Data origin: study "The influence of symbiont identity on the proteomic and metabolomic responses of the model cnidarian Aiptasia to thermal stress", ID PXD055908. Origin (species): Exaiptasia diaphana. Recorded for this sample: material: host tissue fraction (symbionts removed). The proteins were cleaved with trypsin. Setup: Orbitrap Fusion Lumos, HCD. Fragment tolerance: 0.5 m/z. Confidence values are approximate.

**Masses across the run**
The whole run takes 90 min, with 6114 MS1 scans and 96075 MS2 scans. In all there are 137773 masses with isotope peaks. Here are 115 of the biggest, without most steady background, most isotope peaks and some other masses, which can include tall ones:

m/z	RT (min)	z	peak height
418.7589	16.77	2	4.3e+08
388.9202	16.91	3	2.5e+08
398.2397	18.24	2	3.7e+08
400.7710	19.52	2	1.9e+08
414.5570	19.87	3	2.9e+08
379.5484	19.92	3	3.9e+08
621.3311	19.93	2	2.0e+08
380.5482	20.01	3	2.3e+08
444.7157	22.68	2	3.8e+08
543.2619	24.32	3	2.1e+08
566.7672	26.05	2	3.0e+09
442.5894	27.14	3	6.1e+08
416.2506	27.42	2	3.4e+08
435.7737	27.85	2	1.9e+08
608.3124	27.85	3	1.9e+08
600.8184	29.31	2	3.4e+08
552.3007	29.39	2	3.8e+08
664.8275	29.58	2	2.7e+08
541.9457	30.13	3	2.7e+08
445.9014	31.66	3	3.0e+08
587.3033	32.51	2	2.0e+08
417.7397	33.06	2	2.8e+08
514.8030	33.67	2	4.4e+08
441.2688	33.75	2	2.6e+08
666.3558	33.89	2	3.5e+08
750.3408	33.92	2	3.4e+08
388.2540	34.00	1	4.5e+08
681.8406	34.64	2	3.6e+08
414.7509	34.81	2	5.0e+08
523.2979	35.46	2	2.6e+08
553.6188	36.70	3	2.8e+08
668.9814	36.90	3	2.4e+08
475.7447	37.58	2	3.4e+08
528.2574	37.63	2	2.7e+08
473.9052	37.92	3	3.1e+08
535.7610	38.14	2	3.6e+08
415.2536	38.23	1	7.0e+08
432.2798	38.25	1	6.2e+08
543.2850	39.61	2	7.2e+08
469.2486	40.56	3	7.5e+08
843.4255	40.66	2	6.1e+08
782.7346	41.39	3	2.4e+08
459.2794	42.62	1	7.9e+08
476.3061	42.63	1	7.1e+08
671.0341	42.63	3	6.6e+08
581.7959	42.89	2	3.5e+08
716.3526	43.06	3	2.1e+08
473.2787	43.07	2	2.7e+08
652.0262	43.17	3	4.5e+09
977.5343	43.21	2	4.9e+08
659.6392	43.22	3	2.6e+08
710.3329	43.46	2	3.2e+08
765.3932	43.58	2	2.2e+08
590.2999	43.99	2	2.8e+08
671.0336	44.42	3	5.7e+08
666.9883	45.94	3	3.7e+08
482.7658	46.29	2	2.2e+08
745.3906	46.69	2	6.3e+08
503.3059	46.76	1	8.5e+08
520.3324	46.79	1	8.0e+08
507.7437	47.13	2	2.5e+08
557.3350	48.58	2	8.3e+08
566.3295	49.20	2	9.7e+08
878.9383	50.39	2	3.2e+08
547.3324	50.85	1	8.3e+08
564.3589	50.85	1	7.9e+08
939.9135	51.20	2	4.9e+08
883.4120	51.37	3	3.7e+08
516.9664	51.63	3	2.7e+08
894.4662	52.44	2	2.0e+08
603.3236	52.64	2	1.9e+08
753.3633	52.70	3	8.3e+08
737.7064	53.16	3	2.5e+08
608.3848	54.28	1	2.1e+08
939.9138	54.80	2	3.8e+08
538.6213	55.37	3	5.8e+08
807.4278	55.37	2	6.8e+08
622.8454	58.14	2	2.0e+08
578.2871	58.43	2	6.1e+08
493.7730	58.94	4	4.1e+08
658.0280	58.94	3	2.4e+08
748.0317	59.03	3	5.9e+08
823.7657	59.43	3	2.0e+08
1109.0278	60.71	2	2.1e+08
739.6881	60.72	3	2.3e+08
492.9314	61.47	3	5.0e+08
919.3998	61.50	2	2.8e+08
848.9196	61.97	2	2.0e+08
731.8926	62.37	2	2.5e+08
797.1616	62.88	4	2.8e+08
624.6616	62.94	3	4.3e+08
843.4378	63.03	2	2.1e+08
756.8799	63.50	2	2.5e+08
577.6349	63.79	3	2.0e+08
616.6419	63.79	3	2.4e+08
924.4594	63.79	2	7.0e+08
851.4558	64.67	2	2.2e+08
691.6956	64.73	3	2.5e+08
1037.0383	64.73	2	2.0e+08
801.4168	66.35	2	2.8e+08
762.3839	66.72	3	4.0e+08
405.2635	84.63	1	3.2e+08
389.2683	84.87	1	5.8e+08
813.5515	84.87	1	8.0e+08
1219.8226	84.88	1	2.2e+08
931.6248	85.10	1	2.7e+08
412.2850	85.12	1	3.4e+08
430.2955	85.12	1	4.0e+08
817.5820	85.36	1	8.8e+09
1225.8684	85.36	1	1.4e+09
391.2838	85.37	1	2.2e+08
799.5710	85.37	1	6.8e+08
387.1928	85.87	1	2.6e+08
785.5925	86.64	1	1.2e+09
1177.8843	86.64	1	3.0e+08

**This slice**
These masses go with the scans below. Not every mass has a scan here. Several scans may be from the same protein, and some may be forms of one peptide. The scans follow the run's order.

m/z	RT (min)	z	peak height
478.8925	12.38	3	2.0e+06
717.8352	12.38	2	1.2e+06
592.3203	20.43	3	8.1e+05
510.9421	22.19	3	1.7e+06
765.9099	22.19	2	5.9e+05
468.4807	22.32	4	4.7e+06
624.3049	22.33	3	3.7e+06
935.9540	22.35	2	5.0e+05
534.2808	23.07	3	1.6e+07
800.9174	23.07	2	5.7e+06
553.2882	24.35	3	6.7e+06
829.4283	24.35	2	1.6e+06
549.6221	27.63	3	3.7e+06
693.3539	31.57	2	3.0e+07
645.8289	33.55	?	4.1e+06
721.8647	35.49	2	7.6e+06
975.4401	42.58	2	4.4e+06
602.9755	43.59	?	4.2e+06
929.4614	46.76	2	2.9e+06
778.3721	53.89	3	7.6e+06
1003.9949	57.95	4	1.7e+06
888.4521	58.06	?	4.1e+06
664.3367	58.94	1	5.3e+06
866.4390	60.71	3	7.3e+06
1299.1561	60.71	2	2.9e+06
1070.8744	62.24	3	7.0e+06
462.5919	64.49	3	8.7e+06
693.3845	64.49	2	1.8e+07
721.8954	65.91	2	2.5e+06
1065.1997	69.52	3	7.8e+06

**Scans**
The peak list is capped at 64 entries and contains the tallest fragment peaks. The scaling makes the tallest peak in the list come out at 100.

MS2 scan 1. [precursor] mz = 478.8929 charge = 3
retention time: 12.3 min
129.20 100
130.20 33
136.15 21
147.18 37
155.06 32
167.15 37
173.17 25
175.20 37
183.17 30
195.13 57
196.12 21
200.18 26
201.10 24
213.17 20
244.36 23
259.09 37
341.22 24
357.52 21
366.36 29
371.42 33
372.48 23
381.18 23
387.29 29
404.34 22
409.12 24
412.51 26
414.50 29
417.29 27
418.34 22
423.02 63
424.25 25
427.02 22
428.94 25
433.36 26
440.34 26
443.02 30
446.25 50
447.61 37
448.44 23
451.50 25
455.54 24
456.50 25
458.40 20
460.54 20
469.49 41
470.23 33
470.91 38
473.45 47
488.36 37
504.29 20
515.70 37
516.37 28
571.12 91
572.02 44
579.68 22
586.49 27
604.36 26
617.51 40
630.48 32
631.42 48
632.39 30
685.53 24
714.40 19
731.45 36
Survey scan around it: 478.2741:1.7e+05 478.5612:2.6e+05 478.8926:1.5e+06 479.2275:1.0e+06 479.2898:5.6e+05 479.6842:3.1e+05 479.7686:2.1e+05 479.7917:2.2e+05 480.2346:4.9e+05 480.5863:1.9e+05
Proposed peptide: EM[+15.9949]QADLNEANKR (99%)
Ion assignments:
175.20 → y1
366.36 → y6 2+
387.29 → b3-H2O or y10 3+
417.29 → y3
423.02 → y7 2+
488.36 → y4
515.70 → y9 2+
617.51 → y5
731.45 → y6

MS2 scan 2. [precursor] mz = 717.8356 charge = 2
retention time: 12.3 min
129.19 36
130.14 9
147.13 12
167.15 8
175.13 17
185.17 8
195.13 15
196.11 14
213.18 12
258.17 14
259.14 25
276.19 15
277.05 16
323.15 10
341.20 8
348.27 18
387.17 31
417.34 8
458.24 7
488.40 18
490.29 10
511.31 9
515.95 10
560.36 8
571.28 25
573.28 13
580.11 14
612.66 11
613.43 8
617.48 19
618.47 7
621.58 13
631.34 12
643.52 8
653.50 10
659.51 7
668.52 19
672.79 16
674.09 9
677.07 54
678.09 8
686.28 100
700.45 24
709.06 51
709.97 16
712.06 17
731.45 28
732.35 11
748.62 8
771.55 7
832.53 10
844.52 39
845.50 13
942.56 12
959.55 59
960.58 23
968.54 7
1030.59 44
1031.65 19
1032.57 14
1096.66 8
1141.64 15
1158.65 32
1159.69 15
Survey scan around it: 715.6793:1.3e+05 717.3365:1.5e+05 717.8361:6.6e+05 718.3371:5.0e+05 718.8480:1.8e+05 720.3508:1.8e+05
The same neutral mass as scan 1, at another charge and at about the same time. Shared peaks include scan 1's y1, y3, y4, y5, y6 and y9 2+.
Proposed peptide: EM[+15.9949]QADLNEANKR (99%)
Ion assignments:
175.13 → y1
259.14 → b2-H2O
277.05 → b2
387.17 → b3-H2O
417.34 → y3
458.24 → b4-H2O
488.40 → y4
515.95 → y9 2+
573.28 → b5-H2O
580.11 → y10 2+
617.48 → y5
618.47 → y5 M+1
653.50 → y11 2+
686.28 → b6-H2O
709.06 → parent-H2O 2+
731.45 → y6
732.35 → y6 M+1
844.52 → y7
845.50 → y7 M+1
942.56 → y8-NH3
959.55 → y8
960.58 → y8 M+1
1030.59 → y9
1031.65 → y9 M+1
1141.64 → y10-NH3
1158.65 → y10
1159.69 → y10 M+1

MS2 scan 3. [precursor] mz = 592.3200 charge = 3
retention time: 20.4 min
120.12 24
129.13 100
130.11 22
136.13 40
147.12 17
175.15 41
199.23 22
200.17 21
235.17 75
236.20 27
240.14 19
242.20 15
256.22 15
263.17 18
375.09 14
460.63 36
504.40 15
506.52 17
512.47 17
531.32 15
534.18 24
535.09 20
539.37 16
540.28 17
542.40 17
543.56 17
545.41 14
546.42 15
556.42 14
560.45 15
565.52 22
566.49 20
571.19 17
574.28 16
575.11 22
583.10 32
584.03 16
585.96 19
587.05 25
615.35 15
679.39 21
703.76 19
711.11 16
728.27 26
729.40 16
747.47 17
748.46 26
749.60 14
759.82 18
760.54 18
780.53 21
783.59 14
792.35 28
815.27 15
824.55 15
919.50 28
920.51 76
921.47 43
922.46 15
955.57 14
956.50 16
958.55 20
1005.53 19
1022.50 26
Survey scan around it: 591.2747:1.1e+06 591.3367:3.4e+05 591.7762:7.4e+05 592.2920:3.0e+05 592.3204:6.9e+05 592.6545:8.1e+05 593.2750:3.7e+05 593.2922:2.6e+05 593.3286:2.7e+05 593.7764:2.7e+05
Proposed peptide: KQIAALKTELNDM[+15.9949]QR (99%)
Ion assignments:
129.13 → b2 2+
175.15 → y1
240.14 → b2-NH3
679.39 → y5
792.35 → y6
1022.50 → y8

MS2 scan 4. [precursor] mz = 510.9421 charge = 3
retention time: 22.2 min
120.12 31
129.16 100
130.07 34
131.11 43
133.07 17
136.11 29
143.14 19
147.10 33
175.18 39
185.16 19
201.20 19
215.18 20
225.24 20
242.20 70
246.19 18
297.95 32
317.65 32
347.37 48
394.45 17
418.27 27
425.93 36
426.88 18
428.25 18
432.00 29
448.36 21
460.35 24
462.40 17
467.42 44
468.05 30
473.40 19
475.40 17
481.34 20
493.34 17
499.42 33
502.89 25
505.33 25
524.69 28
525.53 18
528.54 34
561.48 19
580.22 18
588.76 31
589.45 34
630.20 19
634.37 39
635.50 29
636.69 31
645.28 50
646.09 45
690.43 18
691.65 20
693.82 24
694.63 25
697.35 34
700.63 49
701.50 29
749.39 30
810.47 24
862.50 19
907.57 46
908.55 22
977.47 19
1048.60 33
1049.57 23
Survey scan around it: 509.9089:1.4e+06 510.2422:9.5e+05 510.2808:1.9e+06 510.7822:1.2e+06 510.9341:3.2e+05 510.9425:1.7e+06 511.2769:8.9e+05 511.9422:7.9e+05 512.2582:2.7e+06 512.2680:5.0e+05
Proposed peptide: LQLKADLDSEKDR (99%)
Ion assignments:
175.18 → y1
225.24 → b2-NH3
242.20 → b2
418.27 → y3
432.00 → y7 2+
473.40 → y12 3+
505.33 → parent-H2O 3+
524.69 → y9 2+
588.76 → y10 2+
634.37 → y5
645.28 → y11 2+
749.39 → y6
862.50 → y7
977.47 → y8
1048.60 → y9
1049.57 → y9 M+1

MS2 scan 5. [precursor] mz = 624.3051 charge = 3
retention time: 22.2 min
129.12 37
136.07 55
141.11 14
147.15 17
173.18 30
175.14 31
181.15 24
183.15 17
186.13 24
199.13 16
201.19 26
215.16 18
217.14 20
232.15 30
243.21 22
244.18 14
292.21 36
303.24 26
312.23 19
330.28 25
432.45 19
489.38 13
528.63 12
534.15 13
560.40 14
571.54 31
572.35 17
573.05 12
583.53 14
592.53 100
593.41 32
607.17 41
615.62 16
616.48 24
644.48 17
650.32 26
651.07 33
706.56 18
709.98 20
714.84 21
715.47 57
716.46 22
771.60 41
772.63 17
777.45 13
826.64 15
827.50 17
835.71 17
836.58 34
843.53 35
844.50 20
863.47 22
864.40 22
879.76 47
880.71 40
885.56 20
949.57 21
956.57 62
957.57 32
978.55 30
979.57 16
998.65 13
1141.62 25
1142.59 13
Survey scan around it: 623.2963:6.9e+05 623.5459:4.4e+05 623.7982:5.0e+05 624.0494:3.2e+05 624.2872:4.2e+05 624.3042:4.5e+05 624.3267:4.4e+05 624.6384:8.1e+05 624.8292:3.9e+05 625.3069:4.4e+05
Proposed peptide: ISELESAYDSSEKEKR (99%)
Ion assignments:
136.07 → imm(Y)
173.18 → a2
175.14 → y1
183.15 → b2-H2O
201.19 → b2
303.24 → y2
312.23 → b3-H2O
330.28 → b3
432.45 → y3 or y7 2+
560.40 → y4
571.54 → y9 2+
607.17 → y10 2+
650.32 → y11 2+
714.84 → y12 2+
771.60 → y13 2+
863.47 → y7
879.76 → y15 2+
978.55 → y8
979.57 → y8 M+1
1141.62 → y9
1142.59 → y9 M+1

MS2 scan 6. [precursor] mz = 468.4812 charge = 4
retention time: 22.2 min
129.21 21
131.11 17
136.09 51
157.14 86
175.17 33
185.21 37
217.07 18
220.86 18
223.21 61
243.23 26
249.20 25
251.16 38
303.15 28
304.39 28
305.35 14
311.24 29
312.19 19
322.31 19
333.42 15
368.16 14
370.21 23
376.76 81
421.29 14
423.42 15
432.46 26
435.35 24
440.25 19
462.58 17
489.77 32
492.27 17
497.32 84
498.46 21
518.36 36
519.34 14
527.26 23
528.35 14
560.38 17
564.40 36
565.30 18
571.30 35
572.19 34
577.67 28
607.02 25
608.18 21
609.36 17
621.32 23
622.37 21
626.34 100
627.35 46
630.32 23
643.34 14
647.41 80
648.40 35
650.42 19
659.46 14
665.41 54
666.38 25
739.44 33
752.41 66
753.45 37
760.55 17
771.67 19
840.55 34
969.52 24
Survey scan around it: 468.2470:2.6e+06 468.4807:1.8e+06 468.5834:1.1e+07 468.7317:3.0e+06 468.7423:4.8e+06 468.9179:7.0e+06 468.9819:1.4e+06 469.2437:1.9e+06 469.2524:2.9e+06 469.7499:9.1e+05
The same neutral mass as scan 5, at another charge and at about the same time. Recurring here: scan 5's y1, y2, y4, y9 2+, y10 2+, y11 2+ and y13 2+.
Proposed peptide: ISELESAYDSSEKEKR (99%)
Ion assignments:
136.09 → imm(Y)
157.14 → y1-H2O
175.17 → y1
303.15 → y2
432.46 → y7 2+ or y3
489.77 → y8 2+
560.38 → y4
571.30 → y9 2+
607.02 → y10 2+
647.41 → b12-H2O 2+
650.42 → y11 2+
659.46 → b6
771.67 → y13 2+

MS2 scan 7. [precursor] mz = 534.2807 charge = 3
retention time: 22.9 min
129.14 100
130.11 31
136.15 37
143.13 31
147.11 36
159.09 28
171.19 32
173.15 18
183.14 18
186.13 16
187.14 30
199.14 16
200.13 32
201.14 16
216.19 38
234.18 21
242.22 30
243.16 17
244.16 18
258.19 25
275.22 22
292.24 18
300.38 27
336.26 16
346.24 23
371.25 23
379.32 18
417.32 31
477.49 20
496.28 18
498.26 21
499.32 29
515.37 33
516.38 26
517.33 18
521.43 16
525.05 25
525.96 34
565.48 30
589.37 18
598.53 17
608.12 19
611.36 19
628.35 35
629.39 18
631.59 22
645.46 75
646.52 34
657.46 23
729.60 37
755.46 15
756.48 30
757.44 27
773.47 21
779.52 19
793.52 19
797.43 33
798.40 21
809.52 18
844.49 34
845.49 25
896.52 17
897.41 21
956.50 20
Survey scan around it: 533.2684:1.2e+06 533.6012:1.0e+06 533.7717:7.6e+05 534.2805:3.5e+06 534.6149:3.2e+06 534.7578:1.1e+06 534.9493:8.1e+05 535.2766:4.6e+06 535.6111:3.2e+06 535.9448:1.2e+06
Proposed peptide: SKNANLEAQLDAAQK (99%)
Ion assignments:
129.14 → y1-H2O
147.11 → y1
199.14 → b2-NH3
216.19 → b2
258.19 → y2-NH3 or b5 2+
275.22 → y2
346.24 → y3
379.32 → b7 2+
417.32 → y4
498.26 → b5-NH3
515.37 → b5
611.36 → b6-NH3
628.35 → b6 or b12 2+
645.46 → y6
646.52 → y6 M+1
755.46 → y7-H2O
773.47 → y7
844.49 → y8
956.50 → b9

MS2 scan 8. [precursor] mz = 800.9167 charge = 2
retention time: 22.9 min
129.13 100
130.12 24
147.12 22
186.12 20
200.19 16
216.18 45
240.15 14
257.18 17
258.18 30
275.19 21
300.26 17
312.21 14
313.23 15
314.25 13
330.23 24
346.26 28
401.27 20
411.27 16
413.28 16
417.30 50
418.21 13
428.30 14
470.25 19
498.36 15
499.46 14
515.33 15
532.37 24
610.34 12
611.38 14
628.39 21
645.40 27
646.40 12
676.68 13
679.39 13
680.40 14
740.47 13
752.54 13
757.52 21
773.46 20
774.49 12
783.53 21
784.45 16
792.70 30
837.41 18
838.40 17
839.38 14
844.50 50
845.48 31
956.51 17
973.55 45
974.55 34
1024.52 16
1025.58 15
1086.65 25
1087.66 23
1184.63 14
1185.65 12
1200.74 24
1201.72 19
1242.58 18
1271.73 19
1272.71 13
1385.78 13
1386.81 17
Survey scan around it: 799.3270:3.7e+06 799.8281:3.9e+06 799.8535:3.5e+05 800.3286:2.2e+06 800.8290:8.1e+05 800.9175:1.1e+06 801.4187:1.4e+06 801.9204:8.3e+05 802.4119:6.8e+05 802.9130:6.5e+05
Same neutral mass as scan 7, at another charge and at about the same time. Shared peaks include scan 7's b9, y1, y2, y3, y4, y6, y7 and y8.
Proposed peptide: SKNANLEAQLDAAQK (99%)
Ion assignments:
129.13 → y1-H2O
147.12 → y1
216.18 → b2
257.18 → y2-H2O
258.18 → y2-NH3
275.19 → y2
312.21 → b3-H2O
313.23 → b3-NH3
330.23 → b3
346.26 → y3
401.27 → b4
417.30 → y4
418.21 → y4 M+1
498.36 → b5-NH3
515.33 → b5
532.37 → y5
610.34 → b6-H2O
611.38 → b6-NH3
628.39 → b6
645.40 → y6
646.40 → y6 M+1
740.47 → b7-NH3
757.52 → b7 or y14 2+
773.46 → y7
774.49 → y7 M+1
844.50 → y8
845.48 → y8 M+1
956.51 → b9
973.55 → y9
974.55 → y9 M+1
1086.65 → y10
1184.63 → b11
1185.65 → b11 M+1
1200.74 → y11
1201.72 → y11 M+1
1271.73 → y12
1272.71 → y12 M+1
1385.78 → y13

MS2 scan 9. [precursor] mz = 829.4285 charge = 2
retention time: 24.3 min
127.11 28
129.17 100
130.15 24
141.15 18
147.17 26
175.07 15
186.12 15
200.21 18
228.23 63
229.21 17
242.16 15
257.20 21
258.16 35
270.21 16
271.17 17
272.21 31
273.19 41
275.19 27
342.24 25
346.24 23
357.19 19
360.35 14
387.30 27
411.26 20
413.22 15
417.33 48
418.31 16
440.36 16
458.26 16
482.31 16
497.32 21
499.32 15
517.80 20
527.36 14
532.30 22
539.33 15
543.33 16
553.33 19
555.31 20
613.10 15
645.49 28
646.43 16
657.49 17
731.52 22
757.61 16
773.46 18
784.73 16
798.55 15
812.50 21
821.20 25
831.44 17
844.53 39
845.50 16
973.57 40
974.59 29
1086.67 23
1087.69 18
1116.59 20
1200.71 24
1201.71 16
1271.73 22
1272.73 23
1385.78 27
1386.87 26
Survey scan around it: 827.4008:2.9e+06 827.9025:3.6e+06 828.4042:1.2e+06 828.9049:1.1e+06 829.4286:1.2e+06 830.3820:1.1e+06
Against scan 7, the neutral mass is about 57.02 Da heavier. Recurring here: that scan's y1, y2, y3, y4, y6, y7 and y8. Moved by the same mass: that scan's b2 to 273.19.
Proposed peptide: [+57.0215]-SKNANLEAQLDAAQK (85%); alternatively something unlisted (15%)
Ion assignments:
129.17 → y1-H2O
147.17 → y1
257.20 → y2-H2O
273.19 → b2
275.19 → y2
346.24 → y3
387.30 → b3
417.33 → y4
418.31 → y4 M+1
440.36 → b4-H2O
458.26 → b4
532.30 → y5
555.31 → b5-NH3
645.49 → y6
657.49 → a6
757.61 → y14 2+
773.46 → y7
844.53 → y8
845.50 → y8 M+1
973.57 → y9
974.59 → y9 M+1
1086.67 → y10
1087.69 → y10 M+1
1200.71 → y11
1201.71 → y11 M+1
1271.73 → y12
1385.78 → y13
1386.87 → y13 M+1

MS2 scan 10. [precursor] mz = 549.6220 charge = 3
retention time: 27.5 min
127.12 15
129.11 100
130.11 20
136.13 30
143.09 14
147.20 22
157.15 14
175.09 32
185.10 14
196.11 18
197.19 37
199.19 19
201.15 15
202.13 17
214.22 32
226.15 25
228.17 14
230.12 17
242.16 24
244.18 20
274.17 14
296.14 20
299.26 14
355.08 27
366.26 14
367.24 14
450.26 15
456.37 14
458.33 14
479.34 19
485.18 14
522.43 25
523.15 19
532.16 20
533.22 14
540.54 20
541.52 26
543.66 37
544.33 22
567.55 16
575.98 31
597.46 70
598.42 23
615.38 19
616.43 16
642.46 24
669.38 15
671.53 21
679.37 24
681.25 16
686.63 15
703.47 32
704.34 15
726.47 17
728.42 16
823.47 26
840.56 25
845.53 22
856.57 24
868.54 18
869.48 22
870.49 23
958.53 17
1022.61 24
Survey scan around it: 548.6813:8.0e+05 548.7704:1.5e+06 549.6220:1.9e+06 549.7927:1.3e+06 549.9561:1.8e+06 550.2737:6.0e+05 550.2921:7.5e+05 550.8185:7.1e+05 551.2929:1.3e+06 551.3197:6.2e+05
Compared with scan 3, the neutral mass is about 128.09 Da lighter. The peaks in common include that scan's y1, y5 and y8.
Proposed peptide: QIAALKTELNDM[+15.9949]QR (98%)
Ion assignments:
157.15 → y1-H2O or b3 2+
175.09 → y1
214.22 → a2
242.16 → b2
296.14 → b3-NH3
366.26 → b4-H2O
367.24 → b4-NH3
450.26 → y3
479.34 → b5-H2O
485.18 → b9 2+
543.66 → parent-H2O 3+
575.98 → y9 2+
597.46 → a6
679.37 → y5
703.47 → y12 2+
726.47 → b7
1022.61 → y8

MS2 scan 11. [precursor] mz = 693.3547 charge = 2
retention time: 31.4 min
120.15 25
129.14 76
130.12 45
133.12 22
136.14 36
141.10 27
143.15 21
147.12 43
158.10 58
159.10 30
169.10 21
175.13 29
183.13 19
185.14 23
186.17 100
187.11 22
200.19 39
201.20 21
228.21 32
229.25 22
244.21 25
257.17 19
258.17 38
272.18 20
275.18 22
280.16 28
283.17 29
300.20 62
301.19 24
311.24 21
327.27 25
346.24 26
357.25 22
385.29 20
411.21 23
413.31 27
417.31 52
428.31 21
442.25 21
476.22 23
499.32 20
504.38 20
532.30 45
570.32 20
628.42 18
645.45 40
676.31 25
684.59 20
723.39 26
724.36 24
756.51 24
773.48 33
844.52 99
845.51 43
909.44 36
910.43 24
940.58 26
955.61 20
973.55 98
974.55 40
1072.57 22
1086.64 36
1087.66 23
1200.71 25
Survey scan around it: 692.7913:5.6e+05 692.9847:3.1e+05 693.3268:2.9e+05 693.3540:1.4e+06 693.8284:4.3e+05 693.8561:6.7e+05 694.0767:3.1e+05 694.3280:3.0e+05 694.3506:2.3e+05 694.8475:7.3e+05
Against scan 8, the neutral mass is about 215.12 Da lighter. Shared peaks include scan 8's y4, y5, y6, y7, y8, y9, y10 and y11. Moved by the same mass: scan 8's b4 to 186.17 (b2 here), b5 to 300.20 (b3 here), b6 to 413.31 (b4 here).
Proposed peptide: NANLEAQLDAAQK (99%)
Ion assignments:
129.14 → y1-H2O
147.12 → y1
158.10 → a2
169.10 → b2-NH3
186.17 → b2
257.17 → y2-H2O
258.17 → y2-NH3
272.18 → a3
275.18 → y2
283.17 → b3-NH3
300.20 → b3
346.24 → y3
385.29 → a4
413.31 → b4
417.31 → y4
532.30 → y5
628.42 → y6-NH3
645.45 → y6
684.59 → parent-H2O 2+
723.39 → b7-H2O
773.48 → y7
844.52 → y8
845.51 → y8 M+1
973.55 → y9
974.55 → y9 M+1
1086.64 → y10
1087.66 → y10 M+1
1200.71 → y11

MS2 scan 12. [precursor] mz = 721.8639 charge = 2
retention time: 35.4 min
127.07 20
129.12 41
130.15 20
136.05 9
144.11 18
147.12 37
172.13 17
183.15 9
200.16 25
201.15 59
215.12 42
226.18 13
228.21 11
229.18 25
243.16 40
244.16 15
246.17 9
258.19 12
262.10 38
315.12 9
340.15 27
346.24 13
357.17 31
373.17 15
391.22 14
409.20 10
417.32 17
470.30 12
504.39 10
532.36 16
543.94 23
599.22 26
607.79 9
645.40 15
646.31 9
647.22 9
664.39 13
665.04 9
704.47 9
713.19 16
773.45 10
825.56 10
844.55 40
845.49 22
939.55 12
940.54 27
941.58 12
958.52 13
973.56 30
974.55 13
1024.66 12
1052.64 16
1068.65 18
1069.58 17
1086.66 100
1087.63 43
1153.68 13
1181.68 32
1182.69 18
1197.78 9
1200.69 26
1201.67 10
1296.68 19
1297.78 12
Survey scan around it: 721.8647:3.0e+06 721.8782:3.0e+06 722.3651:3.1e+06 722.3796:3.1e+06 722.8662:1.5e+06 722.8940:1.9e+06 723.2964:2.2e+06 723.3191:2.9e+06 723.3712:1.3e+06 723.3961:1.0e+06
Relative to scan 11, the neutral mass is about 57.02 Da heavier. Shared peaks include scan 11's y4, y5, y6, y7, y8, y9, y10 and y11. Moved by the same mass: scan 11's b2 to 243.16, b3 to 357.17, b4 to 470.30.
Proposed peptide: [+57.0215]-NANLEAQLDAAQK (65%); alternatively something unlisted (35%)
Ion assignments:
129.12 → y1-H2O
144.11 → a1
147.12 → y1
172.13 → b1
215.12 → a2
226.18 → b2-NH3
243.16 → b2
258.19 → y2-NH3
340.15 → b3-NH3
346.24 → y3
357.17 → b3
417.32 → y4
470.30 → b4
532.36 → y5
543.94 → y10 2+
599.22 → b5
645.40 → y6
713.19 → parent-H2O 2+
773.45 → y7
844.55 → y8
845.49 → y8 M+1
973.56 → y9
974.55 → y9 M+1
1068.65 → y10-H2O
1086.66 → y10
1087.63 → y10 M+1
1200.69 → y11
1201.67 → y11 M+1
1296.68 → b12
1297.78 → b12 M+1

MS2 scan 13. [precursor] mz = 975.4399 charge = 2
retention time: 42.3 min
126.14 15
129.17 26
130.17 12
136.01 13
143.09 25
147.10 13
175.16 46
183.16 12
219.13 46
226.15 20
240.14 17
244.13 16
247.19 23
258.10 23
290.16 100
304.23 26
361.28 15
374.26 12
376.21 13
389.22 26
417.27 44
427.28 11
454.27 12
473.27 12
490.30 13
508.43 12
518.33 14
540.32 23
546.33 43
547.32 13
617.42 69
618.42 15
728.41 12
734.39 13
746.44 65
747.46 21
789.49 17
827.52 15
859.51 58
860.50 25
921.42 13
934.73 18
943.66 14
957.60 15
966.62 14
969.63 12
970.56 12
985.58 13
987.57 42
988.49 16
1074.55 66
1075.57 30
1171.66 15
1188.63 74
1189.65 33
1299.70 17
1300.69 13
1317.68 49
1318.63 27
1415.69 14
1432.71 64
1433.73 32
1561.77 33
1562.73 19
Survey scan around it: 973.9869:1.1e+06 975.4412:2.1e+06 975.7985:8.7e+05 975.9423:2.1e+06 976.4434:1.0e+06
Proposed peptide: AAM[+15.9949]VEDENSQLEAEIER (99%)
Ion assignments:
126.14 → b2-NH3
143.09 → b2
175.16 → y1
290.16 → b3
304.23 → y2
361.28 → a4
389.22 → b4
417.27 → y3
490.30 → a5
518.33 → b5
546.33 → y4
547.32 → y4 M+1
617.42 → y5
618.42 → y5 M+1
728.41 → y6-H2O
734.39 → a7
746.44 → y6
747.46 → y6 M+1
859.51 → y7
860.50 → y7 M+1
966.62 → parent-H2O 2+
969.63 → y8-H2O
970.56 → y8-NH3
987.57 → y8
988.49 → y8 M+1
1074.55 → y9
1075.57 → y9 M+1
1171.66 → y10-NH3
1188.63 → y10
1189.65 → y10 M+1
1299.70 → y11-H2O
1317.68 → y11
1318.63 → y11 M+1
1415.69 → y12-NH3
1432.71 → y12
1433.73 → y12 M+1
1561.77 → y13
1562.73 → y13 M+1

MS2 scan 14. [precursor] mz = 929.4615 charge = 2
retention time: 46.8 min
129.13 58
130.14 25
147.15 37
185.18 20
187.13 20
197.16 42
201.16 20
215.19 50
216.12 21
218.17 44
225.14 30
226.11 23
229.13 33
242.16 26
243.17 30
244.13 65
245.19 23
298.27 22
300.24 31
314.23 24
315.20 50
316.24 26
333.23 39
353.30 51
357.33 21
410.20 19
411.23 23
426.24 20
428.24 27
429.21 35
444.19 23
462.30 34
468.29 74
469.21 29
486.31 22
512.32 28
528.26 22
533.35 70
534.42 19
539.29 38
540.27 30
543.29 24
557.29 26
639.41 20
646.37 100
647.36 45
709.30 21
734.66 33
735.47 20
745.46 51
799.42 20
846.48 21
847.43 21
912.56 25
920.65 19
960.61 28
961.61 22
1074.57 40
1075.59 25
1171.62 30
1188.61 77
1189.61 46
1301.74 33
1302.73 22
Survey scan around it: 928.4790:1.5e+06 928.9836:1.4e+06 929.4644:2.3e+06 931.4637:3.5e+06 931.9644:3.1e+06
Proposed peptide: ELQDALNNNTVLAEDAK (99%)
Ion assignments:
129.13 → y1-H2O
147.15 → y1
201.16 → y2-NH3
215.19 → a2
218.17 → y2
225.14 → b2-H2O
243.17 → b2
333.23 → y3
353.30 → b3-H2O
444.19 → y4-H2O
462.30 → y4
468.29 → b4-H2O
486.31 → b4
533.35 → y5
534.42 → y5 M+1
539.29 → b5-H2O
557.29 → b5
646.37 → y6
647.36 → y6 M+1
745.46 → y7
799.42 → y15-H2O 2+
846.48 → y8
920.65 → parent-H2O 2+
960.61 → y9
961.61 → y9 M+1
1074.57 → y10
1075.59 → y10 M+1
1171.62 → y11-NH3
1188.61 → y11
1189.61 → y11 M+1
1301.74 → y12
1302.73 → y12 M+1

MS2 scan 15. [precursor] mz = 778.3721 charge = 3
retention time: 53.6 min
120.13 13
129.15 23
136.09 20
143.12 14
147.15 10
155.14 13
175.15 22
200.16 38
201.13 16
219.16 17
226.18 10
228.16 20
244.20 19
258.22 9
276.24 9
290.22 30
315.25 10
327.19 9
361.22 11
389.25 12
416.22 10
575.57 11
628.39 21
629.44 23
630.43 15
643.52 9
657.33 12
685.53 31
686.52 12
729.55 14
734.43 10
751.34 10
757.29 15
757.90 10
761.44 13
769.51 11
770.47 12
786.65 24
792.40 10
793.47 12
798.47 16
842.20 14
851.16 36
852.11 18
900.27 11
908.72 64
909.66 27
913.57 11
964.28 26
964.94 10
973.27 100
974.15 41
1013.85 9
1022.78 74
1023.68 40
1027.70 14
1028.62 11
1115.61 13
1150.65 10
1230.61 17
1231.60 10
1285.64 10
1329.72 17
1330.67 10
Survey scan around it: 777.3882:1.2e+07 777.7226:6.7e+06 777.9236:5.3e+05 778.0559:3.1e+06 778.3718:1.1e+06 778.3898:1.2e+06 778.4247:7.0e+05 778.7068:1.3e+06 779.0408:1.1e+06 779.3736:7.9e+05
Relative to scan 13, this peptide measures about 383.23 Da heavier. Shared peaks include that scan's b2, b3, b4 and y1.
Proposed peptide: AAM[+15.9949]VEDENSQLEAEIERLNR (99%)
Ion assignments:
143.12 → b2
175.15 → y1
290.22 → b3
361.22 → a4
389.25 → b4
685.53 → y11 2+
729.55 → y12 2+
786.65 → y13 2+
851.16 → y14 2+
908.72 → y15 2+
973.27 → y16 2+
1022.78 → y17 2+

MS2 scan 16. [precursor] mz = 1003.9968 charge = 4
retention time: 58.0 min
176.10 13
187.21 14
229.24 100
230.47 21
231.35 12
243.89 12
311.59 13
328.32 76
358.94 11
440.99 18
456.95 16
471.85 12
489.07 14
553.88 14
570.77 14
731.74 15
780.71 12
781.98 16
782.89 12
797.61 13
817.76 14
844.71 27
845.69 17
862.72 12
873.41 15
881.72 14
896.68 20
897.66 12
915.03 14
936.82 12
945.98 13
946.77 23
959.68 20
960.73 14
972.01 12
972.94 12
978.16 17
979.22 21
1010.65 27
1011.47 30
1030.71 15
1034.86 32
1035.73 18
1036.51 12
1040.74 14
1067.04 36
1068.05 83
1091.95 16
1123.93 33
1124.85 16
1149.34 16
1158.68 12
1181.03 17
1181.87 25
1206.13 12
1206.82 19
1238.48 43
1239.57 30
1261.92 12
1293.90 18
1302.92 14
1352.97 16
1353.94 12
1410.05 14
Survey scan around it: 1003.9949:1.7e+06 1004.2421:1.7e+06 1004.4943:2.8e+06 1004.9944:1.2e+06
Against scan 2, the neutral mass is about 2578.30 Da heavier. Shared peaks include scan 2's y6, y7, y8, y9 and y10.
Proposed peptide: INVLENNVGELNTQNDILEEQAKEM[+15.9949]QADLNEANKR (99%)
Ion assignments:
731.74 → y6
797.61 → b7
817.76 → y14 2+
844.71 → y7
845.69 → y7 M+1
881.72 → y15 2+
896.68 → b8
897.66 → b8 M+1
959.68 → y8
960.73 → y8 M+1
978.16 → y25 3+
1010.65 → y17 2+
1030.71 → y9
1067.04 → y18 2+
1123.93 → y19 2+
1149.34 → y30 3+
1158.68 → y10
1238.48 → y21 2+
1352.97 → y23 2+
1410.05 → y24 2+

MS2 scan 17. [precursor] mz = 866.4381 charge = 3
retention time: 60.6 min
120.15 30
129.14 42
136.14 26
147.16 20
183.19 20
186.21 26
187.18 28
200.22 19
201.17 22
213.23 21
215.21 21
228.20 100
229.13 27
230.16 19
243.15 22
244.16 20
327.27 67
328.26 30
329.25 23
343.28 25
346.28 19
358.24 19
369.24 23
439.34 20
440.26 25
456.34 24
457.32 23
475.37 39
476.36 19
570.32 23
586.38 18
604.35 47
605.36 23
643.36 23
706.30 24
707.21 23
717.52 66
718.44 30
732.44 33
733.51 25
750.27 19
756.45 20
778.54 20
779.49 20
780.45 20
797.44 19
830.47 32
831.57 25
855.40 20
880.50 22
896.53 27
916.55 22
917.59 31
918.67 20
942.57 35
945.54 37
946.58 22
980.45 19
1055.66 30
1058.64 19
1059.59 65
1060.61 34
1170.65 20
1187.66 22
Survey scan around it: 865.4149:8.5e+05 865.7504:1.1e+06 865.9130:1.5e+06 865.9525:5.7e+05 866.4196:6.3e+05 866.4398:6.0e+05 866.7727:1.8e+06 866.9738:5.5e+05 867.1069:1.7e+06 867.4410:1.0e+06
Proposed peptide: INVLENNVGELNTQNDILEEQAK (99%)
Ion assignments:
129.14 → y1-H2O
147.16 → y1
200.22 → a2 or y2-H2O
201.17 → y2-NH3
228.20 → b2
327.27 → b3
346.28 → y3
440.26 → b4
475.37 → y4
586.38 → y5-H2O
604.35 → y5
605.36 → y5 M+1
717.52 → y6
718.44 → y6 M+1
780.45 → b7-NH3
797.44 → b7
830.47 → y7
896.53 → b8
945.54 → y8
946.58 → y8 M+1
1059.59 → y9
1060.61 → y9 M+1
1170.65 → y10-NH3
1187.66 → y10

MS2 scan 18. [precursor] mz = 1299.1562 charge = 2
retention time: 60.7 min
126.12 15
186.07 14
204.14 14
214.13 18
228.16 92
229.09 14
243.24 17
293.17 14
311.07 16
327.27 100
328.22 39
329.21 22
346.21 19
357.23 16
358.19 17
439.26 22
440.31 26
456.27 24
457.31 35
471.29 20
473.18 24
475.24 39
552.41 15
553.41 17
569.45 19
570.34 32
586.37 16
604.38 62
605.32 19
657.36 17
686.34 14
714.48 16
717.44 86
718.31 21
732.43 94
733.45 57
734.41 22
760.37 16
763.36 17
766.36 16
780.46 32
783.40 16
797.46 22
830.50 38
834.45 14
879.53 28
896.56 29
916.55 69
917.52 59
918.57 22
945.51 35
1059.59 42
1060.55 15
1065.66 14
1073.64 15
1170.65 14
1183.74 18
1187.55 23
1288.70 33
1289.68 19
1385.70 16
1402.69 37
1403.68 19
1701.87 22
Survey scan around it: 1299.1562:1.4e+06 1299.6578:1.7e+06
The same neutral mass as scan 17, in a different charge state and at about the same time. The peaks in common include scan 17's y3, y4, y5, y6, y7, y8, y9 and y10.
Proposed peptide: INVLENNVGELNTQNDILEEQAK (99%)
Ion assignments:
228.16 → b2
327.27 → b3
346.21 → y3
440.31 → b4
457.31 → y4-H2O
475.24 → y4
552.41 → b5-NH3
569.45 → b5
586.37 → y5-H2O
604.38 → y5
605.32 → y5 M+1
717.44 → y6
718.31 → y6 M+1
780.46 → b7-NH3
797.46 → b7
830.50 → y7
879.53 → b8-NH3
896.56 → b8
945.51 → y8
1059.59 → y9
1060.55 → y9 M+1
1065.66 → b10-NH3
1170.65 → y10-NH3
1187.55 → y10
1288.70 → y11
1289.68 → y11 M+1
1385.70 → y12-NH3
1402.69 → y12
1403.68 → y12 M+1
1701.87 → y15

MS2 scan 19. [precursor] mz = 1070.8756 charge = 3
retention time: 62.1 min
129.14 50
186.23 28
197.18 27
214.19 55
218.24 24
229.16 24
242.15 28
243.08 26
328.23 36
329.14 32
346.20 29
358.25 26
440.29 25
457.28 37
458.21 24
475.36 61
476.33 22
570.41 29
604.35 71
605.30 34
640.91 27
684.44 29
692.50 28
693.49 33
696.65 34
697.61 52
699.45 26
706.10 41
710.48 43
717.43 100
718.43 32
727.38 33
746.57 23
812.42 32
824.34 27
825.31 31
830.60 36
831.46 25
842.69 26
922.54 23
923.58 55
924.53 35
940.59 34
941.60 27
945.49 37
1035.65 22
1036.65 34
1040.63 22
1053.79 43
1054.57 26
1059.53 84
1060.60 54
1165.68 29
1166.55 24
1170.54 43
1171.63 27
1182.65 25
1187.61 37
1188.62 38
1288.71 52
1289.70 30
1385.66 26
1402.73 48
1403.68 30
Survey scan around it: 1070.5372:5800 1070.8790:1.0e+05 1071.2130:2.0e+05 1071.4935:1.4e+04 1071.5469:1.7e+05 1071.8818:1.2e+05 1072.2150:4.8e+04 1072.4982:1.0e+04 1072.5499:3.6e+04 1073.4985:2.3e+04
Against scan 18, this peptide measures about 613.31 Da heavier. The peaks in common include that scan's y5, y6, y7, y8, y9, y10, y11 and y12. Shifted by that mass: scan 18's b3 to 940.59 (b8 here), b4 to 1053.79 (b9 here), b5 to 1182.65 (b10 here).
Proposed peptide: QLEDKINVLENNVGELNTQNDILEEQAK (99%)
Ion assignments:
129.14 → y1-H2O
186.23 → b3 2+
214.19 → a2
218.24 → y2
242.15 → b2
328.23 → y3-H2O
346.20 → y3
475.36 → y4
476.33 → y4 M+1
604.35 → y5
605.30 → y5 M+1
699.45 → y6-H2O or a6
706.10 → b12 2+
717.43 → y6
718.43 → y6 M+1
727.38 → b6
830.60 → y7
831.46 → y7 M+1
842.69 → y15-H2O 2+
922.54 → b8-H2O
923.58 → b8-NH3
924.53 → b8-NH3 M+1
940.59 → b8
945.49 → y8
1035.65 → b9-H2O
1036.65 → b9-NH3
1053.79 → b9
1059.53 → y9
1060.60 → y9 M+1
1165.68 → b10-NH3
1166.55 → b10-NH3 M+1
1182.65 → b10
1187.61 → y10
1288.71 → y11
1289.70 → y11 M+1
1385.66 → y12-NH3
1402.73 → y12
1403.68 → y12 M+1

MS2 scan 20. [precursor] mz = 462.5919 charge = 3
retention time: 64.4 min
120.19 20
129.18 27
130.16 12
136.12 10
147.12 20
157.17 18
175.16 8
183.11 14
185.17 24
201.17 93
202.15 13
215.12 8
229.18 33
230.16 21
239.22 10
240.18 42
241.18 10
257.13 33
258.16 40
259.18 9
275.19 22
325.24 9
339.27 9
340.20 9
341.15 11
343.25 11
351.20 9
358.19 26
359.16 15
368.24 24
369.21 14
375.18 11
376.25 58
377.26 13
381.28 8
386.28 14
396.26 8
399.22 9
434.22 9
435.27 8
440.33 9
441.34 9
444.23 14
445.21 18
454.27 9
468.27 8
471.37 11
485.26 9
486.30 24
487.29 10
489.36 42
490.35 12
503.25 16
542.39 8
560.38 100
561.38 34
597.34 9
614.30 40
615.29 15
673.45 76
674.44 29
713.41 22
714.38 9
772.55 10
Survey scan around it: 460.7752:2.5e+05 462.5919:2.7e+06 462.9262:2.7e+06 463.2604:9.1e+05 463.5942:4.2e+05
Proposed peptide: DLEQQVLALTQK (99%)
Ion assignments:
129.18 → y1-H2O
147.12 → y1
201.17 → a2
229.18 → b2
257.13 → y2-H2O
258.16 → y2-NH3
275.19 → y2
358.19 → b3
376.25 → y3
377.26 → y3 M+1
468.27 → b4-H2O
471.37 → y4-H2O
486.30 → b4
487.29 → b4 M+1
489.36 → y4
490.35 → y4 M+1
542.39 → y5-H2O
560.38 → y5
561.38 → y5 M+1
614.30 → b5
615.29 → b5 M+1
673.45 → y6
674.44 → y6 M+1
713.41 → b6
714.38 → b6 M+1
772.55 → y7

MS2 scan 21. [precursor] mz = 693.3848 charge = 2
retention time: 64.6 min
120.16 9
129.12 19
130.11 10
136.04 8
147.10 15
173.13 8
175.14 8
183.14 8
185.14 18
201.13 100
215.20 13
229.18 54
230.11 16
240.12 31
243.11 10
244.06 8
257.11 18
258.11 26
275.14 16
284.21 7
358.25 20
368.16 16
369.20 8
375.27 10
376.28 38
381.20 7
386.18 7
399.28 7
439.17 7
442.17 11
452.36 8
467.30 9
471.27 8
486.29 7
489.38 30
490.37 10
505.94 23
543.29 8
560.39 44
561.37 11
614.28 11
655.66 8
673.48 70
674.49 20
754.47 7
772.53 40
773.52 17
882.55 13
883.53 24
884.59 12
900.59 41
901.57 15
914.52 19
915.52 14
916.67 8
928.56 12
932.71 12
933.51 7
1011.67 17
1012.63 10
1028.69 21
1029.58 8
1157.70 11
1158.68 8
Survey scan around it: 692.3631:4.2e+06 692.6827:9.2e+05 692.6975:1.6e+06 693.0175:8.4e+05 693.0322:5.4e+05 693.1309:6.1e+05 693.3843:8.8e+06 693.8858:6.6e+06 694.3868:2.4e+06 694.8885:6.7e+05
Same neutral mass as scan 20, in a different charge state and at about the same time. Recurring here: that scan's b5, y1, y2, y3, y4, y5, y6 and y7.
Proposed peptide: DLEQQVLALTQK (99%)
Ion assignments:
129.12 → y1-H2O
147.10 → y1
201.13 → a2
229.18 → b2
258.11 → y2-NH3
275.14 → y2
358.25 → b3
376.28 → y3
471.27 → y4-H2O
486.29 → b4
489.38 → y4
490.37 → y4 M+1
543.29 → y5-NH3
560.39 → y5
561.37 → y5 M+1
614.28 → b5
673.48 → y6
674.49 → y6 M+1
754.47 → y7-H2O
772.53 → y7
773.52 → y7 M+1
882.55 → y8-H2O
883.53 → y8-NH3
884.59 → y8-NH3 M+1
900.59 → y8
901.57 → y8 M+1
1011.67 → y9-NH3
1012.63 → y9-NH3 M+1
1028.69 → y9
1029.58 → y9 M+1
1157.70 → y10
1158.68 → y10 M+1

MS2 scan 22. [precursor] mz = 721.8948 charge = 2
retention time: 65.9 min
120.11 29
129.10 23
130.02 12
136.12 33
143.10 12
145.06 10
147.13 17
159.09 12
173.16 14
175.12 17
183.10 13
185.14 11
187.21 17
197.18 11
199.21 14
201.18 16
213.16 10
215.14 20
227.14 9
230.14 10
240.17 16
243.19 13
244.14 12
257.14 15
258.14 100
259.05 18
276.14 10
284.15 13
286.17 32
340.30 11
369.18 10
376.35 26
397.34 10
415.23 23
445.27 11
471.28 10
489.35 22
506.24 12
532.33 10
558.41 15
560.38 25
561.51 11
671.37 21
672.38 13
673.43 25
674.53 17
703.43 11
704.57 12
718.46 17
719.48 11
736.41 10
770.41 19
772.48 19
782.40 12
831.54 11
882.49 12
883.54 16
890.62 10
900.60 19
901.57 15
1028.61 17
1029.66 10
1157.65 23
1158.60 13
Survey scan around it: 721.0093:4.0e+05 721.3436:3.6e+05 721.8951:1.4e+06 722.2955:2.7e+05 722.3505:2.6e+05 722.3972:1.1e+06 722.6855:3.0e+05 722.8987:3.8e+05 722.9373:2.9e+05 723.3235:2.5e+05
Against scan 21, this peptide measures about 57.02 Da heavier. Recurring here: scan 21's y3, y4, y5, y6, y7, y8, y9 and y10. Moved by the same mass: that scan's b2 to 286.17, b3 to 415.23, b5 to 671.37.
Proposed peptide: [+57.0215]-DLEQQVLALTQK (85%); alternatively something unlisted (15%)
Ion assignments:
129.10 → y1-H2O
145.06 → a1
147.13 → y1
173.16 → b1
258.14 → a2
286.17 → b2
376.35 → y3
415.23 → b3
489.35 → y4
560.38 → y5
561.51 → y5 M+1
671.37 → b5
673.43 → y6
770.41 → b6
772.48 → y7
883.54 → b7
900.60 → y8
1028.61 → y9
1029.66 → y9 M+1
1157.65 → y10
1158.60 → y10 M+1

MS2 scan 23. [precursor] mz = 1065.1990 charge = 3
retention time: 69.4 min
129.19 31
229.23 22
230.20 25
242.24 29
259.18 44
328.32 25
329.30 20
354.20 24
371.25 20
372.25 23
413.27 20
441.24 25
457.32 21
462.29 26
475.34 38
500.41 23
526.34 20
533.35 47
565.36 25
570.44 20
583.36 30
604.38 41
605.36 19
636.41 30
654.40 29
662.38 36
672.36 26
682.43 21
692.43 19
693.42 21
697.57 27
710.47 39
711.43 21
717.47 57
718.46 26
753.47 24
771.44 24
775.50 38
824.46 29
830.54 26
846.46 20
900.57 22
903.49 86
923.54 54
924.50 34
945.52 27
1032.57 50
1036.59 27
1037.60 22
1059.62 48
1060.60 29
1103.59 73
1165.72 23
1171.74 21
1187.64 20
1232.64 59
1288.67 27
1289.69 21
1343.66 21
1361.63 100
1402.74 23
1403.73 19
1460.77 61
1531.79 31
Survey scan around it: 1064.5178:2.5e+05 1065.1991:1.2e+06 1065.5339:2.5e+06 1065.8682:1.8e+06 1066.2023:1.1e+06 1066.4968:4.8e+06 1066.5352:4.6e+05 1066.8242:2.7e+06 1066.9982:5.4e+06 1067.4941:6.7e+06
Against scan 19, this peptide measures about 17.03 Da lighter. The peaks in common include that scan's y5, y6, y7, y8, y9, y10, y11 and y12. Shifted by that mass, divided by the ion's charge: that scan's b6 to 710.47, b8 to 923.54, b9 to 1036.59, b10 to 1165.72, b12 2+ to 697.57.
Proposed peptide: [-17.0265]-QLEDKINVLENNVGELNTQNDILEEQAK (99%)
Ion assignments:
129.19 → y1-H2O
328.32 → y3-H2O
354.20 → b3
441.24 → a4
457.32 → y4-H2O
462.29 → b8 2+
475.34 → y4
583.36 → b10 2+
604.38 → y5
605.36 → y5 M+1
682.43 → a6
692.43 → b6-H2O
693.42 → b6-NH3
697.57 → b12 2+
710.47 → b6
711.43 → b6 M+1
717.47 → y6
718.46 → y6 M+1
775.50 → b14 2+
824.46 → b7
830.54 → y7
923.54 → b8
924.50 → b8 M+1
945.52 → y8
1036.59 → b9
1037.60 → b9 M+1
1059.62 → y9
1060.60 → y9 M+1
1165.72 → b10
1187.64 → y10
1288.67 → y11
1289.69 → y11 M+1
1402.74 → y12
1403.73 → y12 M+1

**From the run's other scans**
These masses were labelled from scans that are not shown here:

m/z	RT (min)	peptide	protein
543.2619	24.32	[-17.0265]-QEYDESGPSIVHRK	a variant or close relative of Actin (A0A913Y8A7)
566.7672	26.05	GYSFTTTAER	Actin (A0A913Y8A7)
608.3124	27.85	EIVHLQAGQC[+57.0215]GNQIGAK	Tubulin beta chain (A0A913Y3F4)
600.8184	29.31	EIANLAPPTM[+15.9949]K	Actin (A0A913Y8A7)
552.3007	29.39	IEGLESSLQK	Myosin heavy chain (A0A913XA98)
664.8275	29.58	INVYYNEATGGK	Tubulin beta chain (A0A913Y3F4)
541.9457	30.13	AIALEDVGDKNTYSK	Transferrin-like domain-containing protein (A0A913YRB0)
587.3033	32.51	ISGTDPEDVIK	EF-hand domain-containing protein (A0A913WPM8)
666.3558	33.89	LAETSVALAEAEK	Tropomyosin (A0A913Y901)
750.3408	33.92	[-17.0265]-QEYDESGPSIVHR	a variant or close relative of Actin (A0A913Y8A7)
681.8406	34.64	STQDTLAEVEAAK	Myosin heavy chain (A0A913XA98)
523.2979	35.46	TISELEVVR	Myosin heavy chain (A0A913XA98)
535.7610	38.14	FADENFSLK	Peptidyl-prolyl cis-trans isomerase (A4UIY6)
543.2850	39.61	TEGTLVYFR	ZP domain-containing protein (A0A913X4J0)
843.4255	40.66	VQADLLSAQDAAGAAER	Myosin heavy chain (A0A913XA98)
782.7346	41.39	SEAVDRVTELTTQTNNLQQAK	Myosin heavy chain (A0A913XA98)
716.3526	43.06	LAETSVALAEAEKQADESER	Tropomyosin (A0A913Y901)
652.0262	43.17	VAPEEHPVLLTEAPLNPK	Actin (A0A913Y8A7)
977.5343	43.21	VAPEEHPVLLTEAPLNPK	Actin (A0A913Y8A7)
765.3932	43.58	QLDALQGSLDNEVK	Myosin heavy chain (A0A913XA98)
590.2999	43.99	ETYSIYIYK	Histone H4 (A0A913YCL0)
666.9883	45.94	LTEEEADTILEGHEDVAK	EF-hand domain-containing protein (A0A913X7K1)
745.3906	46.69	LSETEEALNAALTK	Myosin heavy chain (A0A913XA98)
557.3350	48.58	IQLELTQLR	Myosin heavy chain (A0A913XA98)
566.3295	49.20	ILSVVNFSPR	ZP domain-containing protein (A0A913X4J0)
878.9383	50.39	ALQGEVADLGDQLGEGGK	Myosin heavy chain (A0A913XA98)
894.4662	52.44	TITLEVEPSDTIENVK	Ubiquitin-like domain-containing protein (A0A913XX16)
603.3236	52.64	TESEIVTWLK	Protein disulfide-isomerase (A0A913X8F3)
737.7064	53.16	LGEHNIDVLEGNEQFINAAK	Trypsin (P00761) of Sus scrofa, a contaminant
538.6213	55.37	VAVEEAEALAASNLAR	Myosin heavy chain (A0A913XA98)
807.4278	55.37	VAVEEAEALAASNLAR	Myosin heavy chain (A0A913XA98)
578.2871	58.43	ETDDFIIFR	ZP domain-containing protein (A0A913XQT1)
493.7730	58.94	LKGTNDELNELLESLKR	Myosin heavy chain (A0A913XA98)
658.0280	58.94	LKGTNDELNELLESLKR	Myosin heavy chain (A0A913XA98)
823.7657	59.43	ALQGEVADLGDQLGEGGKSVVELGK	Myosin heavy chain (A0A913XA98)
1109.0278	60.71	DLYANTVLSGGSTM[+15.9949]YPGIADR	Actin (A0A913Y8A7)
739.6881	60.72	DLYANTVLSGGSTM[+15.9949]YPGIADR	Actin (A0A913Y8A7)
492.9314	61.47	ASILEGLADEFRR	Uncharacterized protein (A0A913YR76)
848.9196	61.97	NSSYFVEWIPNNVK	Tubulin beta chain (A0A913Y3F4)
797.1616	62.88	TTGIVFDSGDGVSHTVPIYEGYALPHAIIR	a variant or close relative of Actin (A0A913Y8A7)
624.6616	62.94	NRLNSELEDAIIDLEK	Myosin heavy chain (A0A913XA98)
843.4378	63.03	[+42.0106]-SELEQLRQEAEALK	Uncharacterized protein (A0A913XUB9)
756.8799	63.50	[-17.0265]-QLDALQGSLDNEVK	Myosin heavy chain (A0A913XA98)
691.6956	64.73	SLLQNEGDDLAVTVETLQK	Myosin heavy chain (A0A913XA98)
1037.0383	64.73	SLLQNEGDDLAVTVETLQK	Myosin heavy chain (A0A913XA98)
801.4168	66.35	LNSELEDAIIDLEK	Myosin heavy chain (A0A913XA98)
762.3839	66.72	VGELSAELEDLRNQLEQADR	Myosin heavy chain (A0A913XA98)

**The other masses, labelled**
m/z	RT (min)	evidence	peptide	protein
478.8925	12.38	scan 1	EM[+15.9949]QADLNEANKR	Uncharacterized protein (A0A913WWE5)
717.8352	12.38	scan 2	EM[+15.9949]QADLNEANKR	Uncharacterized protein (A0A913WWE5)
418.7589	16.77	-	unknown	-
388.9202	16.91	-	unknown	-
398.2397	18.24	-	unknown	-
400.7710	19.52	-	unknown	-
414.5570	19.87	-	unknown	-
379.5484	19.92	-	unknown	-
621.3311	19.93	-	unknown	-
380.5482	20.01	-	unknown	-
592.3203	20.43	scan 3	KQIAALKTELNDM[+15.9949]QR	Uncharacterized protein (A0A913WWE5)
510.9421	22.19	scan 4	LQLKADLDSEKDR	Uncharacterized protein (A0A913WWE5)
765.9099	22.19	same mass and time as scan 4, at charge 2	LQLKADLDSEKDR	Uncharacterized protein (A0A913WWE5)
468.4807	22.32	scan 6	ISELESAYDSSEKEKR	Uncharacterized protein (A0A913WWE5)
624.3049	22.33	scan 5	ISELESAYDSSEKEKR	Uncharacterized protein (A0A913WWE5)
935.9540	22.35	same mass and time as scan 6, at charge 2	ISELESAYDSSEKEKR	Uncharacterized protein (A0A913WWE5)
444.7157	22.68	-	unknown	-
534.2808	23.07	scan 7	SKNANLEAQLDAAQK	Uncharacterized protein (A0A913WWE5)
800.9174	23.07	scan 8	SKNANLEAQLDAAQK	Uncharacterized protein (A0A913WWE5)
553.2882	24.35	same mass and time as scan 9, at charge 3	[+57.0215]-SKNANLEAQLDAAQK	Uncharacterized protein (A0A913WWE5)
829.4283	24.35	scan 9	[+57.0215]-SKNANLEAQLDAAQK	Uncharacterized protein (A0A913WWE5)
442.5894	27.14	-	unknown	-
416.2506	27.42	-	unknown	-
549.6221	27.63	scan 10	QIAALKTELNDM[+15.9949]QR	Uncharacterized protein (A0A913WWE5)
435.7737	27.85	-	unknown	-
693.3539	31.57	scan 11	NANLEAQLDAAQK	Uncharacterized protein (A0A913WWE5)
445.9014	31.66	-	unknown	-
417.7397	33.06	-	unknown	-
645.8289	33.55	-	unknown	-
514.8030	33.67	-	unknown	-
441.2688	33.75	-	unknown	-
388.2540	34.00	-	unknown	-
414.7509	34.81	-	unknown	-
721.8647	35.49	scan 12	[+57.0215]-NANLEAQLDAAQK (uncertain)	Uncharacterized protein (A0A913WWE5), if the peptide is right
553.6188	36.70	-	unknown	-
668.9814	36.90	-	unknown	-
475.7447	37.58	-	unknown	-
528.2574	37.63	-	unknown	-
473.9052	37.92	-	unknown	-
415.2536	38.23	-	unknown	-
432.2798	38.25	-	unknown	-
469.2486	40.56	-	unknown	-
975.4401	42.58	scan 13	AAM[+15.9949]VEDENSQLEAEIER	Uncharacterized protein (A0A913WWE5)
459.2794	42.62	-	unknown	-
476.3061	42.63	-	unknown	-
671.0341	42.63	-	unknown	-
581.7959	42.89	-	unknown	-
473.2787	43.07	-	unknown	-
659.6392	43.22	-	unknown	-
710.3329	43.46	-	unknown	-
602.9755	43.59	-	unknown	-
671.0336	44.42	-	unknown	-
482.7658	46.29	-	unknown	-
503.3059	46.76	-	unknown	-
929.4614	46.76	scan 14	ELQDALNNNTVLAEDAK	Uncharacterized protein (A0A913WWE5)
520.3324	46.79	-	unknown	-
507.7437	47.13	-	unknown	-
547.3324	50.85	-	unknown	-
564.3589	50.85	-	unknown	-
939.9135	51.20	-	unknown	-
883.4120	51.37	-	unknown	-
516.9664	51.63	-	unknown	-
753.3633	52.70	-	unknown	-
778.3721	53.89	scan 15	AAM[+15.9949]VEDENSQLEAEIERLNR	Uncharacterized protein (A0A913WWE5)
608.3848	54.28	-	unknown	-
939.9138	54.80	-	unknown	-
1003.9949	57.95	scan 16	INVLENNVGELNTQNDILEEQAKEM[+15.9949]QADLNEANKR	Uncharacterized protein (A0A913WWE5)
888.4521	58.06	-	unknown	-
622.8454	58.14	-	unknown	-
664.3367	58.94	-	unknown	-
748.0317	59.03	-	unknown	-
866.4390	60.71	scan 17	INVLENNVGELNTQNDILEEQAK	Uncharacterized protein (A0A913WWE5)
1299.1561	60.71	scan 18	INVLENNVGELNTQNDILEEQAK	Uncharacterized protein (A0A913WWE5)
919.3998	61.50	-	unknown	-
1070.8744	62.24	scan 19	QLEDKINVLENNVGELNTQNDILEEQAK	Uncharacterized protein (A0A913WWE5)
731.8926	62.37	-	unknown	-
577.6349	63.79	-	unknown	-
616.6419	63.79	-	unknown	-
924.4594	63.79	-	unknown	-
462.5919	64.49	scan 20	DLEQQVLALTQK	Uncharacterized protein (A0A913WWE5)
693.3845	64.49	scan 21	DLEQQVLALTQK	Uncharacterized protein (A0A913WWE5)
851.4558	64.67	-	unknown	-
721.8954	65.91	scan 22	[+57.0215]-DLEQQVLALTQK	Uncharacterized protein (A0A913WWE5)
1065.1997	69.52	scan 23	[-17.0265]-QLEDKINVLENNVGELNTQNDILEEQAK	Uncharacterized protein (A0A913WWE5)
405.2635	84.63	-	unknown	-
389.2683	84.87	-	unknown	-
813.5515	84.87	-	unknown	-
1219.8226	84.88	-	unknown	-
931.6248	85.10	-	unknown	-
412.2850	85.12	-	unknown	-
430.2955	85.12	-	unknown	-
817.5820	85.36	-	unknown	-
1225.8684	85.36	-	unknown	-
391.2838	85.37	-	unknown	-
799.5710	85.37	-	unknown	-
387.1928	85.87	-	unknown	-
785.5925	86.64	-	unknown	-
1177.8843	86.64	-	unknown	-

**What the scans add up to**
- Scans 1, 2, 3, 4, 5, 6, 7, 8, 9, 10, 11, 13, 14, 15, 16, 17, 18, 19, 20, 21, 22 and 23: 14 peptides of Uncharacterized protein (A0A913WWE5). These scans cover residues 511-525, 528-540, 546-560, 585-644, 653-680 and 687-703 of its 2825 residues. Scan 12 may belong here too.